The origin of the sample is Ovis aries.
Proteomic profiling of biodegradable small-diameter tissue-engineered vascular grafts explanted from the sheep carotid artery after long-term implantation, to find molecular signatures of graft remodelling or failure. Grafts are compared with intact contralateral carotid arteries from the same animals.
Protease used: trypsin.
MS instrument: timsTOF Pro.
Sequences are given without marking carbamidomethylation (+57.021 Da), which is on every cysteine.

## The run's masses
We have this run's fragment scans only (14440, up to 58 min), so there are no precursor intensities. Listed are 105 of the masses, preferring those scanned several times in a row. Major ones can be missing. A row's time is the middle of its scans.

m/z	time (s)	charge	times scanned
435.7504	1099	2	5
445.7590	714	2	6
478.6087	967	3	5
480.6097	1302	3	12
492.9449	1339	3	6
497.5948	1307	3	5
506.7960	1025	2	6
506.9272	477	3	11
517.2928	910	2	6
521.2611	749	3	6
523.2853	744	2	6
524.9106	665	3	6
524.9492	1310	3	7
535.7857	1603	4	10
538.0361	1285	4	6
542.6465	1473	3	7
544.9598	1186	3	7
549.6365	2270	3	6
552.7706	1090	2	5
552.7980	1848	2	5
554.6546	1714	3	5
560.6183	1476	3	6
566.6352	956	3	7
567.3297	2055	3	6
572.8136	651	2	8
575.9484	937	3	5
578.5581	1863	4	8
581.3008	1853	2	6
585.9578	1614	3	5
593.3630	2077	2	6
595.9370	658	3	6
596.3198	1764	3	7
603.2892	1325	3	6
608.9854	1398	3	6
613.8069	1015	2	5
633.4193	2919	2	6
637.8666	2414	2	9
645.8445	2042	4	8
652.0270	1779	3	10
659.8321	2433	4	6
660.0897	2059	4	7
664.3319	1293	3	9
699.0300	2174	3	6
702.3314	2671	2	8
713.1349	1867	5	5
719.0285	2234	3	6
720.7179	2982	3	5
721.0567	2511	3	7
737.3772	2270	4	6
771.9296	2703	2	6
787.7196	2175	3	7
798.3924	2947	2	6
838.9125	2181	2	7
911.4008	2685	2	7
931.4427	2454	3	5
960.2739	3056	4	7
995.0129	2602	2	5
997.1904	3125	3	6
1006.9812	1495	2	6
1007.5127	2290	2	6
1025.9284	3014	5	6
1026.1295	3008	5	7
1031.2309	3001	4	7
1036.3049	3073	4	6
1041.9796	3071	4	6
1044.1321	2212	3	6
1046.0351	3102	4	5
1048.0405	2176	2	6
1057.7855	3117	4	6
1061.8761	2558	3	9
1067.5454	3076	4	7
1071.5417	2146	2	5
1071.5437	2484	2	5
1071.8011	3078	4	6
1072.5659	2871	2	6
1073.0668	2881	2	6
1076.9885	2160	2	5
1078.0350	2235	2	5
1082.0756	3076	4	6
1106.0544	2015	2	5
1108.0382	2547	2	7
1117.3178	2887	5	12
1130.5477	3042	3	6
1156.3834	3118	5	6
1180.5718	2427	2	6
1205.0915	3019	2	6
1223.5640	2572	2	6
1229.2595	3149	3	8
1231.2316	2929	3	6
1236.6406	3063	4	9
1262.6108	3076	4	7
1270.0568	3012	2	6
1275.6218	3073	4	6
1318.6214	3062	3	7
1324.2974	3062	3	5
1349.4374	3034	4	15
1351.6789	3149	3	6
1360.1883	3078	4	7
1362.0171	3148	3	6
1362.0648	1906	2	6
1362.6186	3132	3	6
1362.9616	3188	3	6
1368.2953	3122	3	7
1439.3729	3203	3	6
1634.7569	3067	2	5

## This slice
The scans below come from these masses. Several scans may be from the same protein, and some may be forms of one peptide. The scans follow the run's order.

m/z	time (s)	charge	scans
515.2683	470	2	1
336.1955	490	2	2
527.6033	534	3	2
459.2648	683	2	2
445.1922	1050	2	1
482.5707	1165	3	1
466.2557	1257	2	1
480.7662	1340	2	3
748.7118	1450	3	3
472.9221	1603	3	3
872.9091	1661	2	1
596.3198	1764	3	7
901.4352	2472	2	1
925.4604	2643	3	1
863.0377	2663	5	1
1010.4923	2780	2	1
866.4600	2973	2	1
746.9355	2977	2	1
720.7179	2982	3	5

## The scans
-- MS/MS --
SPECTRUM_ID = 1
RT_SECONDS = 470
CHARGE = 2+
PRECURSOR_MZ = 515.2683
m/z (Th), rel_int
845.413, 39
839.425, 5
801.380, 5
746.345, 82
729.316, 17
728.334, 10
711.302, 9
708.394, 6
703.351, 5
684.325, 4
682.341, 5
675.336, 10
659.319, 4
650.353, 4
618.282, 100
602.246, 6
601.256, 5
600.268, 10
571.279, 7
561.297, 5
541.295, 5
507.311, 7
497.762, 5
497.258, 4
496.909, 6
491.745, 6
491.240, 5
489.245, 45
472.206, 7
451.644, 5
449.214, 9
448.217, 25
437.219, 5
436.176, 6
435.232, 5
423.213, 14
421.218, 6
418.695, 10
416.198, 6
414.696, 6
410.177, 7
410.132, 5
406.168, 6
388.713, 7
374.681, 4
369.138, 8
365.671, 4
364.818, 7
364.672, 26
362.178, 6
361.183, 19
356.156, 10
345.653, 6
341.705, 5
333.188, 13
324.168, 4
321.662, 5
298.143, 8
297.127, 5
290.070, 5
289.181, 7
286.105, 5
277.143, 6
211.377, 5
Best candidate: ALVQEQGER, high, 99%
Source protein: Coronin 1B (CORO1B, A0AC11BIX2)
Fragment assignments:
361.183: y3
364.672: y6-H2O(2+)
414.696: y7-NH3(2+)
423.213: y7(2+)
472.206: y4-NH3
489.245: y4
541.295: b5
600.268: y5-H2O
601.256: y5-NH3
618.282: y5
728.334: y6-H2O
729.316: y6-NH3
746.345: y6
845.413: y7

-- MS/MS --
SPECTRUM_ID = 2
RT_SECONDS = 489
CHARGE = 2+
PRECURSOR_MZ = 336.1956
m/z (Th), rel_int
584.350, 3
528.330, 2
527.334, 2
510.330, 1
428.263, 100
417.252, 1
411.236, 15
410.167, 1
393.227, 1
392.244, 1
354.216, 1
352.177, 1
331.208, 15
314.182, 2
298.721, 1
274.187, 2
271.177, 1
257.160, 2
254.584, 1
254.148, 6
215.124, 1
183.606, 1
Best candidate: SGVPGVR, high, 99%
Source protein: Vimentin (JEQ12_004197, A0A6P3EK74)
Fragment assignments:
254.148: int. GVP
257.160: y2-NH3
274.187: y2
314.182: y3-NH3
331.208: y3
411.236: y4-NH3
428.263: y4
527.334: y5
584.350: y6

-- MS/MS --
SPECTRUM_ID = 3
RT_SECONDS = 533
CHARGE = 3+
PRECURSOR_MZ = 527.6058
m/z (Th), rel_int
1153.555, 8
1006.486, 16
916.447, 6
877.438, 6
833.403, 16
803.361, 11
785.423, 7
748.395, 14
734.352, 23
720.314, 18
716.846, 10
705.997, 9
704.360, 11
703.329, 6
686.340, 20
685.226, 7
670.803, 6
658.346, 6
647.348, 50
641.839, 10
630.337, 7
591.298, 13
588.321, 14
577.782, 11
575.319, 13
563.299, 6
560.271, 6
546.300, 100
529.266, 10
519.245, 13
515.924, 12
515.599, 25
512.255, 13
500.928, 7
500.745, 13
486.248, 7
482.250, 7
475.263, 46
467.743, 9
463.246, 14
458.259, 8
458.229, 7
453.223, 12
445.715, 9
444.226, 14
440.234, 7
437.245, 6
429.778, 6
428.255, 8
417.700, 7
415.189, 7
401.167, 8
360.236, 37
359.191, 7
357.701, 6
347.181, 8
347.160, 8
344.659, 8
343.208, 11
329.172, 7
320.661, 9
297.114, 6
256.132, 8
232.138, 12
Best candidate: LGEKFEETTADGRK, fairly high, 90%
Source protein: Fatty acid binding protein 5 (FABP5, A0AC11D781)
Fragment assignments:
343.208: y3-NH3
360.236: y3
428.255: b4
475.263: y4
546.300: y5
575.319: b5
647.348: y6
704.360: b6
734.352: y13(2+)
748.395: y7
833.403: b7
877.438: y8
916.447: b8-H2O
1006.486: y9
1153.555: y10

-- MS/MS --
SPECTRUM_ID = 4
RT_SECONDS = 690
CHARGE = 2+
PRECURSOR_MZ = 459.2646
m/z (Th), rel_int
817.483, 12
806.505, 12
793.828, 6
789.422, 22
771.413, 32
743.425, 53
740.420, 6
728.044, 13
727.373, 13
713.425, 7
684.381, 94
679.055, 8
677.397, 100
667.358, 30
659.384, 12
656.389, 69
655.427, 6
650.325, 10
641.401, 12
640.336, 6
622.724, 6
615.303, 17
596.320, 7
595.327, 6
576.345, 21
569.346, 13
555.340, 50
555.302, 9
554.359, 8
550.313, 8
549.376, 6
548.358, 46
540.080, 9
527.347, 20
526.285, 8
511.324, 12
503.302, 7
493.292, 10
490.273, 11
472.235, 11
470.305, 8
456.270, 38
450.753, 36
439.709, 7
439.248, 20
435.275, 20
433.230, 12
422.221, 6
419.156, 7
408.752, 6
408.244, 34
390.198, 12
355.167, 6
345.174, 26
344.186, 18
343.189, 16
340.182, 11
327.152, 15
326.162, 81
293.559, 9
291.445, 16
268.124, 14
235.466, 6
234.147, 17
Best candidate: WRLVESK, fairly high, 85%
Source protein: Fatty acid binding protein 5 (FABP5, A0AC11D781)
Fragment assignments:
234.147: y2
326.162: b2-NH3
343.189: b2
345.174: y3-H2O
439.248: b3-NH3
450.753: prec-NH3(2+)
456.270: b3
527.347: a4
555.340: b4
656.389: a5
667.358: b5-NH3
684.381: b5
713.425: y6-H2O
771.413: b6

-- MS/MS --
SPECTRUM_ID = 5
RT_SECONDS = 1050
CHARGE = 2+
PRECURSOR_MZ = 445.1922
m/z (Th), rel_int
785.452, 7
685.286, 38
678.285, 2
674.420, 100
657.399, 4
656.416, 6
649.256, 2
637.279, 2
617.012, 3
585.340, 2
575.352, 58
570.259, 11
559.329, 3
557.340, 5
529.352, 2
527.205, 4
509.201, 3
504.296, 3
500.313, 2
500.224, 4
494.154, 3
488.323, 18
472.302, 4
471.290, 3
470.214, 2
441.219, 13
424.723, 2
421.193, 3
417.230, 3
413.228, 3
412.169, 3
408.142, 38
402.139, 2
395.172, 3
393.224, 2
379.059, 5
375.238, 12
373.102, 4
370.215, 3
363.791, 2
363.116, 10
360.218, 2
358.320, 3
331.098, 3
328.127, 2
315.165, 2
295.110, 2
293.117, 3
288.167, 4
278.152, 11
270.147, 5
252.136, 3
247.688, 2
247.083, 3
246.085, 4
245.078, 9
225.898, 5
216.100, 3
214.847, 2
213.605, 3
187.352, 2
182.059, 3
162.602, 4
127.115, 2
Best candidate: GFDEYMK, fairly high, 95%
Source protein: Fatty acid binding protein 5 (FABP5, A0AC11D781)
Fragment assignments:
278.152: y2
441.219: y3
570.259: y4
685.286: y5

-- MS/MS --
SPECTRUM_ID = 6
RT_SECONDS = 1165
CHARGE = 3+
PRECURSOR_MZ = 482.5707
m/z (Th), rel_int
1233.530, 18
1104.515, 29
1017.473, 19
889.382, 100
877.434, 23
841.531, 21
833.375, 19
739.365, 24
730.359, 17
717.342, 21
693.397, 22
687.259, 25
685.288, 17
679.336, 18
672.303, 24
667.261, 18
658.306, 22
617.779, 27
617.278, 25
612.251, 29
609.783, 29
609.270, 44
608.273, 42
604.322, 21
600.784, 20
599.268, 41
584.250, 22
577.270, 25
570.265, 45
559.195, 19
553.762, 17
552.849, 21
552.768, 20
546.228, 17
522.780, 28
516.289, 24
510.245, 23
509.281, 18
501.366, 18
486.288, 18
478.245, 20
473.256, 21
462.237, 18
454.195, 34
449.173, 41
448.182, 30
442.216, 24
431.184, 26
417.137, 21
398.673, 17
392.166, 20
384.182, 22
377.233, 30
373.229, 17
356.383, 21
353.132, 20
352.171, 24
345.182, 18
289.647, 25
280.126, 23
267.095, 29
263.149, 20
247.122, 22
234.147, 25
Best candidate: LVESKGFDEYMK, high, 99%
Source protein: Fatty acid binding protein 5 (FABP5, A0AC11D781)
Fragment assignments:
570.265: y4
608.273: y10-H2O(2+)
617.278: y10(2+)
617.779: y10(2+) M+1
658.306: y11-NH3(2+)
685.288: y5
889.382: y7
1017.473: y8
1104.515: y9
1233.530: y10

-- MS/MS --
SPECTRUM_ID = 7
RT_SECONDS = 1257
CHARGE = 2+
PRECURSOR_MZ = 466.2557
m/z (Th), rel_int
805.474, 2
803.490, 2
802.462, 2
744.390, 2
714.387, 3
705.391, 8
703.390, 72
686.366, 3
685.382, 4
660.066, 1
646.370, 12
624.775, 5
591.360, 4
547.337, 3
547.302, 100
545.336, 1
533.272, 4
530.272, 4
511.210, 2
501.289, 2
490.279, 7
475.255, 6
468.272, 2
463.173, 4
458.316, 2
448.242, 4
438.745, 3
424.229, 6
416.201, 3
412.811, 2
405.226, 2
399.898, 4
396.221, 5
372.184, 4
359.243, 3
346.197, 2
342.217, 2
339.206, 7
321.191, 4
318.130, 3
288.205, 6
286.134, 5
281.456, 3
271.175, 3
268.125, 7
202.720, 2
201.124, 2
Best candidate: EVGVGMALR, high, 99%
Source protein: Fatty acid binding protein 5 (FABP5, A0AC11D781)
Fragment assignments:
201.124: a2
268.125: b3-H2O
271.175: y2-NH3
286.134: b3
288.205: y2
342.217: y3-NH3
359.243: y3
490.279: y4
530.272: y5-NH3
547.302: y5
646.370: y6
686.366: y7-NH3
703.390: y7
802.462: y8

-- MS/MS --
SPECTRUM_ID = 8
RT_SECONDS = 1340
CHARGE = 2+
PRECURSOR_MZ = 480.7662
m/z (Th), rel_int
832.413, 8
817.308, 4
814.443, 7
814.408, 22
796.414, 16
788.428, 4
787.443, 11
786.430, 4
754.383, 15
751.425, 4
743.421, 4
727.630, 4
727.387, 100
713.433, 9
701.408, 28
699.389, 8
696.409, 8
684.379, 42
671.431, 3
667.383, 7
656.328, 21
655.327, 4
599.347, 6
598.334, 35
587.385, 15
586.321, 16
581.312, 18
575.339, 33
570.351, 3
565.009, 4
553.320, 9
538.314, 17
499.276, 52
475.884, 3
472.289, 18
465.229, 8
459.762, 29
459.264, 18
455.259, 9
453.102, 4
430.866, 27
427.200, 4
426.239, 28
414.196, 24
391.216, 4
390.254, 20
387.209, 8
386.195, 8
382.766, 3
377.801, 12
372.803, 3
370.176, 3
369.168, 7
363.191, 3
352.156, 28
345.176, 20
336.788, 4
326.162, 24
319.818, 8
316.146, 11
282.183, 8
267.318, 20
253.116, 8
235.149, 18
Against scan 4, the neutral mass is about 43.00 Da heavier. Shifted by that mass: scan 4's b2 to 386.195, b3 to 499.276, b4 to 598.334, b5 to 727.387, b6 to 814.408.
Best candidate: (carb)-WRLVESK, fairly high, 90%
Source protein: Fatty acid binding protein 5 (FABP5, A0AC11D781)
Fragment assignments:
345.176: y3-H2O
363.191: y3
369.168: b2-NH3
386.195: b2
499.276: b3
570.351: a4
575.339: y5
581.312: b4-NH3
598.334: b4
699.389: a5
713.433: y6-H2O
727.387: b5
796.414: b6-H2O
814.408: b6

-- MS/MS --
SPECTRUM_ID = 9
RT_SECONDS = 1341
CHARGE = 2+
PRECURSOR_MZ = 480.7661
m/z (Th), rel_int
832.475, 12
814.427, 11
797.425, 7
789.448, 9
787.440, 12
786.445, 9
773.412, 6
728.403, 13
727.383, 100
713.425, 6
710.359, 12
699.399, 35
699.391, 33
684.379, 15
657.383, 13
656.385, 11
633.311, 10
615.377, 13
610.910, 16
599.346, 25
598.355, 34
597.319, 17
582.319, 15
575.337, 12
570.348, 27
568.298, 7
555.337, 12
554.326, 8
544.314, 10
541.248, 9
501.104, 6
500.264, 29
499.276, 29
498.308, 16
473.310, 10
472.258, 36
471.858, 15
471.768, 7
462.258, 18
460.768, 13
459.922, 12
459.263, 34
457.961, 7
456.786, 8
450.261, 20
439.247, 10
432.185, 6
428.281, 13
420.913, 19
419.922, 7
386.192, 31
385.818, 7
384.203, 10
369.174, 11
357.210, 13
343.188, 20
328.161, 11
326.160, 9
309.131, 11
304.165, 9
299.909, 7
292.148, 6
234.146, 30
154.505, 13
The same precursor as scan 8 and at about the same time. Recurring here: that scan's b2, b3, b5 and y5.
Best candidate: (carb)-WRLVESK, medium, 80%
Source protein: Fatty acid binding protein 5 (FABP5, A0AC11D781), if the peptide is right
Fragment assignments:
234.146: y2
369.174: b2-NH3
386.192: b2
462.258: y4
471.768: prec-H2O(2+)
472.258: prec-NH3(2+)
498.308: int. RLVE
499.276: b3
570.348: a4
575.337: y5
598.355: b4
699.391: a5
710.359: b5-NH3
713.425: y6-H2O
727.383: b5
814.427: b6

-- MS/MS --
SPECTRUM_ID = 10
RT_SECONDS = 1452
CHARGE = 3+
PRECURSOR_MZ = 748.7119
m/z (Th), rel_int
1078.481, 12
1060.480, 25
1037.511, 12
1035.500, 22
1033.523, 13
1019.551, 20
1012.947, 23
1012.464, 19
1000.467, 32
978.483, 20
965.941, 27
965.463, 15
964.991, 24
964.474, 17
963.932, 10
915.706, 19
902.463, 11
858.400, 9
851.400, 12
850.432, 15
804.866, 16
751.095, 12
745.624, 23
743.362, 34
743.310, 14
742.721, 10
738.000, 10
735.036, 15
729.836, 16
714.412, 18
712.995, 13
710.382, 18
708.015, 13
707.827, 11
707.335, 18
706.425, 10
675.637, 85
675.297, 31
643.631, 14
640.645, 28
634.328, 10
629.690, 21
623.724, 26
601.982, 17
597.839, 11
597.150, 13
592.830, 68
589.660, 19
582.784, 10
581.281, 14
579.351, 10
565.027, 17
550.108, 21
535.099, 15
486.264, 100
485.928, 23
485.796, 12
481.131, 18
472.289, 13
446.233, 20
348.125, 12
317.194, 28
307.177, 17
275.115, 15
Best candidate: YYTVFDRDQNRVGLAEAAR, fairly high, 90%
Source protein: Cathepsin D (CTSD, A0AC11BC28)
Fragment assignments:
317.194: y3
446.233: y4
592.830: y11(2+)
729.836: b11(2+)
850.432: y15-H2O(2+)
964.474: b16(2+)
1035.500: b18(2+)
1060.480: b8

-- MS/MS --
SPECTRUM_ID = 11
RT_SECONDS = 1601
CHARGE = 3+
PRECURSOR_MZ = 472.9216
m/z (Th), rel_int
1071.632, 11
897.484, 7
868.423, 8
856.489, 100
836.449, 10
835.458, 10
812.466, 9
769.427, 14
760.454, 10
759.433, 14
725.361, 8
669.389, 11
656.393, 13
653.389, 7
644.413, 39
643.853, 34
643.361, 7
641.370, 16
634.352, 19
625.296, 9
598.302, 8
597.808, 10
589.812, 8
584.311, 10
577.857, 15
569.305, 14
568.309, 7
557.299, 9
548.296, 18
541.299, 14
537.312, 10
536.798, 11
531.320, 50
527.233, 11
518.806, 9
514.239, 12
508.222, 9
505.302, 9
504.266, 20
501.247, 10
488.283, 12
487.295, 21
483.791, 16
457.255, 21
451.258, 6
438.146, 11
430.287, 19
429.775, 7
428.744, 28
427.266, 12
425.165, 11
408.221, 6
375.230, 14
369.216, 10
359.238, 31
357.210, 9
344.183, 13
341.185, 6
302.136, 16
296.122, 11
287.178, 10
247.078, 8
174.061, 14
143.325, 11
Best candidate: MDVSKPDLTAALR, high, 99%
Source protein: Vimentin (JEQ12_004197, A0A6P3EK74)
Fragment assignments:
247.078: b2
302.136: int. DVS
341.185: int. KPD
357.210: int. LTAA
359.238: y3
428.744: y8(2+)
483.791: y9-H2O(2+)
531.320: y5
634.352: y12-H2O(2+)
643.361: y12(2+)
644.413: y6
759.433: y7
856.489: y8
868.423: b8-H2O
1071.632: y10

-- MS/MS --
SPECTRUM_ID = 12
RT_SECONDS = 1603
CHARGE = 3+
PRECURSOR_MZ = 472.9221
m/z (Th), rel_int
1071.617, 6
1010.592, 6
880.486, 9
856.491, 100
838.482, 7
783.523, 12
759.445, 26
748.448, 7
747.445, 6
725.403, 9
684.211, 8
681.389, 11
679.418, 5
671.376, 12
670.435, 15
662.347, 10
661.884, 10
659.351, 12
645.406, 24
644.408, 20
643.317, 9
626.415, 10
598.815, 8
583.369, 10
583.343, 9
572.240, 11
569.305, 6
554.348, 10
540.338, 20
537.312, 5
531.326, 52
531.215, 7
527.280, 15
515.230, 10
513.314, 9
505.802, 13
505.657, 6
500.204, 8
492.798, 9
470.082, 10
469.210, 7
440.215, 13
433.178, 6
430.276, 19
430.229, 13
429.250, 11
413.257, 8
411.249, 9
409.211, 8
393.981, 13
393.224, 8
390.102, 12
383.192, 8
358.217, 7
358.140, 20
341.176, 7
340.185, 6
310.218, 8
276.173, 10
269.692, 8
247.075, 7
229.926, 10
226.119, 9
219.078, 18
Same precursor as scan 11 and at about the same time. Shared peaks include that scan's b2, y5, y6, y7, y8 and y10.
Best candidate: MDVSKPDLTAALR, high, 99%
Source protein: Vimentin (JEQ12_004197, A0A6P3EK74)
Fragment assignments:
219.078: a2
247.075: b2
413.257: y4-NH3
430.229: int. DVSK
430.276: y4
433.178: b4
492.798: y9(2+)
513.314: y5-H2O
531.326: y5
644.408: y6
759.445: y7
838.482: y8-H2O
856.491: y8
1071.617: y10

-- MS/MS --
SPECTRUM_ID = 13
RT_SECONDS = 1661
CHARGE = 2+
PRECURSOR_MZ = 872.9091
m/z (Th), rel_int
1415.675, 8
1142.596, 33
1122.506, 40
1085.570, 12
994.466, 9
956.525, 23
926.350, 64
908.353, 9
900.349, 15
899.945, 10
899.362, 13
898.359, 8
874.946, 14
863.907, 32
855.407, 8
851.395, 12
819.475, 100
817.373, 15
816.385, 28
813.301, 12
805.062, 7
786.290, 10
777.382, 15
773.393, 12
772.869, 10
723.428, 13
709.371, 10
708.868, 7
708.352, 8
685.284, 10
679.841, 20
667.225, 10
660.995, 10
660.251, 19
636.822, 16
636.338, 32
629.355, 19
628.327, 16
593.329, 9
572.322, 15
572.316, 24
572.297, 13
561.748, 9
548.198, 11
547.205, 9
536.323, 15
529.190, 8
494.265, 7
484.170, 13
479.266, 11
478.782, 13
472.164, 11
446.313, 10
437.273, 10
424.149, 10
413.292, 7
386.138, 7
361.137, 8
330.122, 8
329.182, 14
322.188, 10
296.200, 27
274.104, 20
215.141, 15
Best candidate: (ac)-ASEGSEGEHPSVTLFR, high, 99%
Source protein: N-acyl-aliphatic-L-amino acid amidohydrolase (JEQ12_008414, A0A835ZNP2)
Fragment assignments:
274.104: int. SEG
322.188: y2
361.137: int. SEGS
536.323: y4
660.251: b7
679.841: y12(2+)
708.352: y13(2+)
772.869: y14(2+)
816.385: y15(2+)
819.475: y7
863.907: prec-H2O(2+)
898.359: a9
908.353: b9-H2O
926.350: b9
956.525: y8
1085.570: y9
1142.596: y10
1415.675: y13

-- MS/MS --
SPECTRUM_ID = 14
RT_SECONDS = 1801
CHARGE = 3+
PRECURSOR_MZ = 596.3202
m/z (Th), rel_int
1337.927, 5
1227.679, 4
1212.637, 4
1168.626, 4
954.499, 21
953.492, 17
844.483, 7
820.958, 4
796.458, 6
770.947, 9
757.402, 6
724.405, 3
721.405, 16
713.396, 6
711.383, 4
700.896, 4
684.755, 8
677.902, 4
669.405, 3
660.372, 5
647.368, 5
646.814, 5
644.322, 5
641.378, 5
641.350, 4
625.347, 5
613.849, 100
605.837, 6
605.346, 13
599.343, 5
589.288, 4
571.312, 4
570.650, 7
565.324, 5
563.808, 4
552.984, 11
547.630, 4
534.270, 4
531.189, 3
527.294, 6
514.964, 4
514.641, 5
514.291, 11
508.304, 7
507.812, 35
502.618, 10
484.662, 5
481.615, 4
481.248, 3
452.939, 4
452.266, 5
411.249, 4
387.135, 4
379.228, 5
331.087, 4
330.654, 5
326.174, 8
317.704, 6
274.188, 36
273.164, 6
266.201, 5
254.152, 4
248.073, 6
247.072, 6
Best candidate: MDVSKPDLTAALRDVR, high, 99%
Source protein: Vimentin (JEQ12_004197, A0A6P3EK74)
Fragment assignments:
247.072: b2
273.164: y4(2+)
274.188: y2
326.174: int. PDL
507.812: y9(2+)
527.294: y4-H2O
565.324: y10(2+)
605.346: y11-NH3(2+)
613.849: y11(2+)
641.378: y5-NH3
677.902: y12(2+)
721.405: y13(2+)
757.402: b14(2+)
770.947: y14(2+)

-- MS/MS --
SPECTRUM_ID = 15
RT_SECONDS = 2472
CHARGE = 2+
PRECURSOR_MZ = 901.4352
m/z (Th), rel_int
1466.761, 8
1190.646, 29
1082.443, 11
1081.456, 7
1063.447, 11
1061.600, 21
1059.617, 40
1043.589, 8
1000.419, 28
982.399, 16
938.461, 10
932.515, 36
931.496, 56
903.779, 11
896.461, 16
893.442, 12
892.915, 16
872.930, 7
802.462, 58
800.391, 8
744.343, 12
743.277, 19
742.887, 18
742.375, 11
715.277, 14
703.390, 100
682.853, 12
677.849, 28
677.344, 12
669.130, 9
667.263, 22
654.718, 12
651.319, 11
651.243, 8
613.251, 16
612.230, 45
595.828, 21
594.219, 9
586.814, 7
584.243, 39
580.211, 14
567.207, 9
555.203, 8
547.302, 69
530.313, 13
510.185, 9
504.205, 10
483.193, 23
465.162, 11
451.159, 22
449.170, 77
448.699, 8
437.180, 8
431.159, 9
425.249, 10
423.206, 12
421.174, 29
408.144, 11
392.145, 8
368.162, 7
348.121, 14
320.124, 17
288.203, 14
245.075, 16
Against scan 7, this peptide measures about 870.36 Da heavier. Recurring here: that scan's y2, y5, y7 and y8.
Best candidate: GFDEYMKEVGVGMALR, high, 99%
Source protein: Fatty acid binding protein 5 (FABP5, A0AC11D781)
Fragment assignments:
245.075: int. DE
288.203: y2
320.124: b3
392.145: int. FDE
421.174: a4
423.206: int. YMK
431.159: b4-H2O
449.170: b4
547.302: y5
586.814: y11-H2O(2+)
594.219: b5-H2O
595.828: y11(2+)
612.230: b5
677.344: y12(2+)
703.390: y7
715.277: a6
743.277: b6
802.462: y8
872.930: y15(2+)
892.915: prec-NH3(2+)
931.496: y9
982.399: b8-H2O
1000.419: b8
1059.617: y10
1081.456: b9-H2O
1082.443: b9-NH3
1190.646: y11

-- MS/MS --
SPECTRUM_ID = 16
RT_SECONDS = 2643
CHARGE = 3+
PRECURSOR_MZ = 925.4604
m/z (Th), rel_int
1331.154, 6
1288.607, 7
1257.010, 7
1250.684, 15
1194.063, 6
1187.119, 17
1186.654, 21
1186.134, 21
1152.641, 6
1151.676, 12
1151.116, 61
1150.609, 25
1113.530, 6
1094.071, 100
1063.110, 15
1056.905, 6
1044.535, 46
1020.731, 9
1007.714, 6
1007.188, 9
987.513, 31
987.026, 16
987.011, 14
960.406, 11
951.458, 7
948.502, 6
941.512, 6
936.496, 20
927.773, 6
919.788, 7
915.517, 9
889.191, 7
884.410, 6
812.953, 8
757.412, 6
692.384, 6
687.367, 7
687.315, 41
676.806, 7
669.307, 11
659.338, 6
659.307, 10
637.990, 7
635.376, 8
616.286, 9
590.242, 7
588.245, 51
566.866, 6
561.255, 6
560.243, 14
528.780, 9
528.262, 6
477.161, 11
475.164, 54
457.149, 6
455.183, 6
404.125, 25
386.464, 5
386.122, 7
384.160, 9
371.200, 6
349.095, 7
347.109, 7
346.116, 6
Best candidate: GGCEAIVDTGTSLMVGPVEEVRELQK, fairly high, 90%
Source protein: Cathepsin D (CTSD, A0AC11BC28)
Fragment assignments:
404.125: b4
457.149: b5-H2O
475.164: b5
588.245: b6
669.307: b7-H2O
687.315: b7
757.412: y13(2+)
919.788: prec-NH3(3+)
936.496: y17(2+)
960.406: b10
987.026: y18(2+)
1044.535: y19(2+)
1094.071: y20(2+)
1150.609: y21(2+)
1151.116: y21(2+) M+1
1186.134: y22(2+)
1194.063: b23(2+)

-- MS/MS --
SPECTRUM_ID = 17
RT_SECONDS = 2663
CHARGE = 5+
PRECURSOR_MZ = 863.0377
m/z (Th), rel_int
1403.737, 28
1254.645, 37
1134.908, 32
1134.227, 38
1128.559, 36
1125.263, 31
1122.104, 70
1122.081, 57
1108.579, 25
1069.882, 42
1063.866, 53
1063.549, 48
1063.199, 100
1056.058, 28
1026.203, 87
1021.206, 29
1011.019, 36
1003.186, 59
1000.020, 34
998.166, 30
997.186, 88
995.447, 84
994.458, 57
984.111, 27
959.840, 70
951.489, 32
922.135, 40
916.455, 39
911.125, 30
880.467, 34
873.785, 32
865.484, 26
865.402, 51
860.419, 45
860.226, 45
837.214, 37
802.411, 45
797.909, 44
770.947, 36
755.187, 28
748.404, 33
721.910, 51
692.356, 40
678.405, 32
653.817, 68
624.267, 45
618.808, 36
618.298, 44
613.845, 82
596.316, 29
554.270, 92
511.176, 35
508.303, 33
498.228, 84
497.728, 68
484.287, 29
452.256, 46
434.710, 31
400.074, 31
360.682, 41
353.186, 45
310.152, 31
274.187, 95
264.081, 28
Against scan 14, this peptide measures about 2524.21 Da heavier. Shared peaks include scan 14's y2, y11(2+) and y14(2+).
Best candidate: LHDEEIQELQAQIQEQHVQIDMDVSKPDLTAALRDVR, fairly high, 90%
Source protein: Vimentin (JEQ12_004197, A0A6P3EK74)
Fragment assignments:
274.187: y2
452.256: y12(3+)
484.287: int. LRDV
497.728: b8(2+)
498.228: b8(2+) M+1
511.176: int. HDEE
554.270: b9(2+)
596.316: y16(3+)
613.845: y11(2+)
618.298: b10(2+)
624.267: b5
653.817: b11(2+)
770.947: y14(2+)
865.402: b7
922.135: y24(3+)
951.489: y17(2+)
959.840: y25(3+)
994.458: b8
1026.203: y27(3+)
1063.549: y19-NH3(2+)

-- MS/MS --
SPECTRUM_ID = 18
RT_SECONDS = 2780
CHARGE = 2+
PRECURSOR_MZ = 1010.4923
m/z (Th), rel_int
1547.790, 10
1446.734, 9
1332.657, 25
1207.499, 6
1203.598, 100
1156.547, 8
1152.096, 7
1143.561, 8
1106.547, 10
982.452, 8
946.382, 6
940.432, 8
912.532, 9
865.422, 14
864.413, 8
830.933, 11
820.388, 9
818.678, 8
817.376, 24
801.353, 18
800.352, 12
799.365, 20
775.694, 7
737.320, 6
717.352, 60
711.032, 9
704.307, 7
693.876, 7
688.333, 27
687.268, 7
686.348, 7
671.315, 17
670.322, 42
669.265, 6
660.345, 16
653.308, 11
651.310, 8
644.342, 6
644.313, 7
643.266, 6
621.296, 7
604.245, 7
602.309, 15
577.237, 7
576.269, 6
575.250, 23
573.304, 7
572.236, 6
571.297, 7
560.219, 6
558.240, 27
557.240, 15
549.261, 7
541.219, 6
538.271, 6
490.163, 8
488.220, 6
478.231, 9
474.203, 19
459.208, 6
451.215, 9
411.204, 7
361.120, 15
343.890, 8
Best candidate: DMNLTLEPEIFPAATDSR, high, 99%
Source protein: N-acyl-aliphatic-L-amino acid amidohydrolase (JEQ12_008414, A0A835ZNP2)
Fragment assignments:
361.120: b3
474.203: b4
478.231: y4
549.261: y5
557.240: b5-H2O
575.250: b5
602.309: y11(2+)
670.322: b6-H2O
671.315: b6-NH3
688.333: b6
717.352: y7
799.365: b7-H2O
800.352: b7-NH3
817.376: b7
864.413: y8
1106.547: y10
1156.547: b10
1203.598: y11
1332.657: y12

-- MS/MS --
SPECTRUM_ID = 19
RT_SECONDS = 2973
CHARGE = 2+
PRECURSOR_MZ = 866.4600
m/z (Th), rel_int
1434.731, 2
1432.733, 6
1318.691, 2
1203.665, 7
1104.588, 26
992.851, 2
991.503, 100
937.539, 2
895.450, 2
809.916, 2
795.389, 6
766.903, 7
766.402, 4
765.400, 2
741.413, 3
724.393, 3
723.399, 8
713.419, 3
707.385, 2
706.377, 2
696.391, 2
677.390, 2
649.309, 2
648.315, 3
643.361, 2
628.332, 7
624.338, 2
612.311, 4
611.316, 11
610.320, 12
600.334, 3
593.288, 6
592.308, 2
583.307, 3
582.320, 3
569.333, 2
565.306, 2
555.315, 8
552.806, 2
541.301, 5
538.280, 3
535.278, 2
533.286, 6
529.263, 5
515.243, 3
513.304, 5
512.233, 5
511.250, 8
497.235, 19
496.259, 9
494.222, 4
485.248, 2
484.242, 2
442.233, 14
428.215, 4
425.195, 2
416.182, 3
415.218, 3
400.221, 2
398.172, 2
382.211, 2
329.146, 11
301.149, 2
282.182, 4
Best candidate: ISVNN(deam)VLPVFDNLMR, medium, 65%; ISVN(deam)NVLPVFDNLMR, very low, 35%
The site of the modification is ambiguous.
Source protein: Cathepsin D (CTSD, A0AC11BC28)
Fragment assignments (best match):
282.182: b3-H2O
301.149: int. SVN
329.146: int. VNN(deam)
416.182: int. SVNN(deam)
428.215: int. VNN(deam)V
442.233: int. NN(deam)VL
496.259: y8(2+)
511.250: b5-H2O
512.233: b5-NH3
529.263: b5
533.286: y4
552.806: y9(2+)
600.334: a6
610.320: b6-H2O
628.332: b6
648.315: y5
713.419: a7
723.399: b7-H2O
724.393: b7-NH3
741.413: b7
766.402: y13(2+)
766.903: y13(2+) M+1
795.389: y6
809.916: y14(2+)
937.539: b9
991.503: y8
1104.588: y9
1203.665: y10
1318.691: y11
1432.733: y12

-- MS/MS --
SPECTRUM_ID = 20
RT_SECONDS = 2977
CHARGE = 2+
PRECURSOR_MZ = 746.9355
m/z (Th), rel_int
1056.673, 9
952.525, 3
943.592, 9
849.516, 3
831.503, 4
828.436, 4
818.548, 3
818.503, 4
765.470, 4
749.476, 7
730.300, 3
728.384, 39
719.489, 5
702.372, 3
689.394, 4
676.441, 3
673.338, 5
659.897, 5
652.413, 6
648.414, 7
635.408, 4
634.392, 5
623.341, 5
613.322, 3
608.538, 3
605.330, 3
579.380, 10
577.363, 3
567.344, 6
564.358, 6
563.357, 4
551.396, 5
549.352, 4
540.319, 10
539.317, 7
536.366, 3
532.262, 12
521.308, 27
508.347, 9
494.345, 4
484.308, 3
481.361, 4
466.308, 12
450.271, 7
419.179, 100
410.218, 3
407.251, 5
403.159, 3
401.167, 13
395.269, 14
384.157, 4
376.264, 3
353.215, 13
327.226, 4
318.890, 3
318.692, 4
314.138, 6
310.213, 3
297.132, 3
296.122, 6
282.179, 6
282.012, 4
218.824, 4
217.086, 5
Best candidate: LLPALASVPVLPSES, fairly high, 90%
Source protein: N-acyl-aliphatic-L-amino acid amidohydrolase (JEQ12_008414, A0A835ZNP2)
Fragment assignments:
217.086: y2-H2O
296.122: int. PSE-H2O
310.213: int. PVL
314.138: int. PSE
395.269: b4
401.167: y4-H2O
419.179: y4
508.347: b5
532.262: y5
539.317: int. PALASV
551.396: a6
579.380: b6
613.322: y6-H2O
623.341: int. PVLPSE
648.414: b7-H2O
728.384: y7
943.592: b10-H2O
1056.673: b11-H2O

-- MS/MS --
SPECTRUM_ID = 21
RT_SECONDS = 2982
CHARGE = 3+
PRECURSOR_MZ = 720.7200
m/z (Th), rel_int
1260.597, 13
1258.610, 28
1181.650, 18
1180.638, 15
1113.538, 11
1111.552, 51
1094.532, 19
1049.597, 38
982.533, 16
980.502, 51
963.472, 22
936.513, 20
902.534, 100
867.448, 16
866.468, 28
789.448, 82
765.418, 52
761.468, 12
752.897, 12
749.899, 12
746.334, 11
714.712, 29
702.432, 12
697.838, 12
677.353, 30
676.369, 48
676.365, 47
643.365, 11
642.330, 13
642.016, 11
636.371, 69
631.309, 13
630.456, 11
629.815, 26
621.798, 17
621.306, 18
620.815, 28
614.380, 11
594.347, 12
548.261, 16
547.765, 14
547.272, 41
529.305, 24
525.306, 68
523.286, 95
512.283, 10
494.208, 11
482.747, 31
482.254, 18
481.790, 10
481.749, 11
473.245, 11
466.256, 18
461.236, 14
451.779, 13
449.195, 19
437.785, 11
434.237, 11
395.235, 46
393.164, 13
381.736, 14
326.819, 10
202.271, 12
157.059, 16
Best candidate: LSKAEFLIFMNTELGAFTK, high, 99%
Source protein: Protein S100-A11 (JEQ12_000852, A0A836AE43)
Fragment assignments:
395.235: y3
451.779: b8(2+)
461.236: int. AEFL
481.749: y9-H2O(2+)
494.208: int. FMNT
523.286: y5
525.306: b9(2+)
529.305: b5
547.272: y10-H2O(2+)
547.765: y10-NH3(2+)
620.815: y11-H2O(2+)
621.306: y11-NH3(2+)
629.815: y11(2+)
636.371: y6
676.365: b6
677.353: y12-H2O(2+)
714.712: prec-H2O(3+)
765.418: y7
789.448: b7
866.468: y8
902.534: b8
963.472: y9-NH3
980.502: y9
1049.597: b9
1094.532: y10-NH3
1111.552: y10
1180.638: b10
1181.650: b10 M+1
1258.610: y11

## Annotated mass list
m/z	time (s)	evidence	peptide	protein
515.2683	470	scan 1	ALVQEQGER	CORO1B
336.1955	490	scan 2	SGVPGVR	Vimentin (A0A6P3EK74)
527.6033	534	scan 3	LGEKFEETTADGRK	FABP5
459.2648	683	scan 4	WRLVESK	FABP5
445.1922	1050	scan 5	GFDEYMK	FABP5
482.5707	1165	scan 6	LVESKGFDEYMK	FABP5
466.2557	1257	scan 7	EVGVGMALR	FABP5
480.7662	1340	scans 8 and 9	(carb)-WRLVESK	FABP5
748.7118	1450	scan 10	YYTVFDRDQNRVGLAEAAR	CTSD
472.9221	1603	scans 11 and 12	MDVSKPDLTAALR	Vimentin (A0A6P3EK74)
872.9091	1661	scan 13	(ac)-ASEGSEGEHPSVTLFR	N-acyl-aliphatic-L-amino acid amidohydrolase (A0A835ZNP2)
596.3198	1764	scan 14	MDVSKPDLTAALRDVR	Vimentin (A0A6P3EK74)
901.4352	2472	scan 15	GFDEYMKEVGVGMALR	FABP5
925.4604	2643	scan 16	GGCEAIVDTGTSLMVGPVEEVRELQK	CTSD
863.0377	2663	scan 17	LHDEEIQELQAQIQEQHVQIDMDVSKPDLTAALRDVR	Vimentin (A0A6P3EK74)
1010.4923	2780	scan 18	DMNLTLEPEIFPAATDSR	N-acyl-aliphatic-L-amino acid amidohydrolase (A0A835ZNP2)
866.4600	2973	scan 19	ISVNN(deam)VLPVFDNLMR (site uncertain)	CTSD
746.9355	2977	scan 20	LLPALASVPVLPSES	N-acyl-aliphatic-L-amino acid amidohydrolase (A0A835ZNP2)
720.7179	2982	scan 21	LSKAEFLIFMNTELGAFTK	Protein S100-A11 (A0A836AE43)

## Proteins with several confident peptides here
- Scans 2, 11, 12, 14 and 17: 4 peptides of Vimentin (JEQ12_004197, A0A6P3EK74). These scans cover residues 72-78 and 237-273 of its 466 residues.
- Scans 3, 4, 5, 6, 7, 8 and 15: 6 peptides of Fatty acid binding protein 5 (FABP5, A0AC11D781). These scans cover residues 11-33 and 69-82 of its 135 residues. Scan 9 may belong here too.
- Scans 10, 16 and 19: 3 peptides of Cathepsin D (CTSD, A0AC11BC28). These scans cover residues 261-275, 343-368 and 448-466 of its 467 residues.
- Scans 13, 18 and 20: 3 peptides of N-acyl-aliphatic-L-amino acid amidohydrolase (JEQ12_008414, A0A835ZNP2). These scans cover residues 52-67, 383-400 and 444-458 of its 458 residues.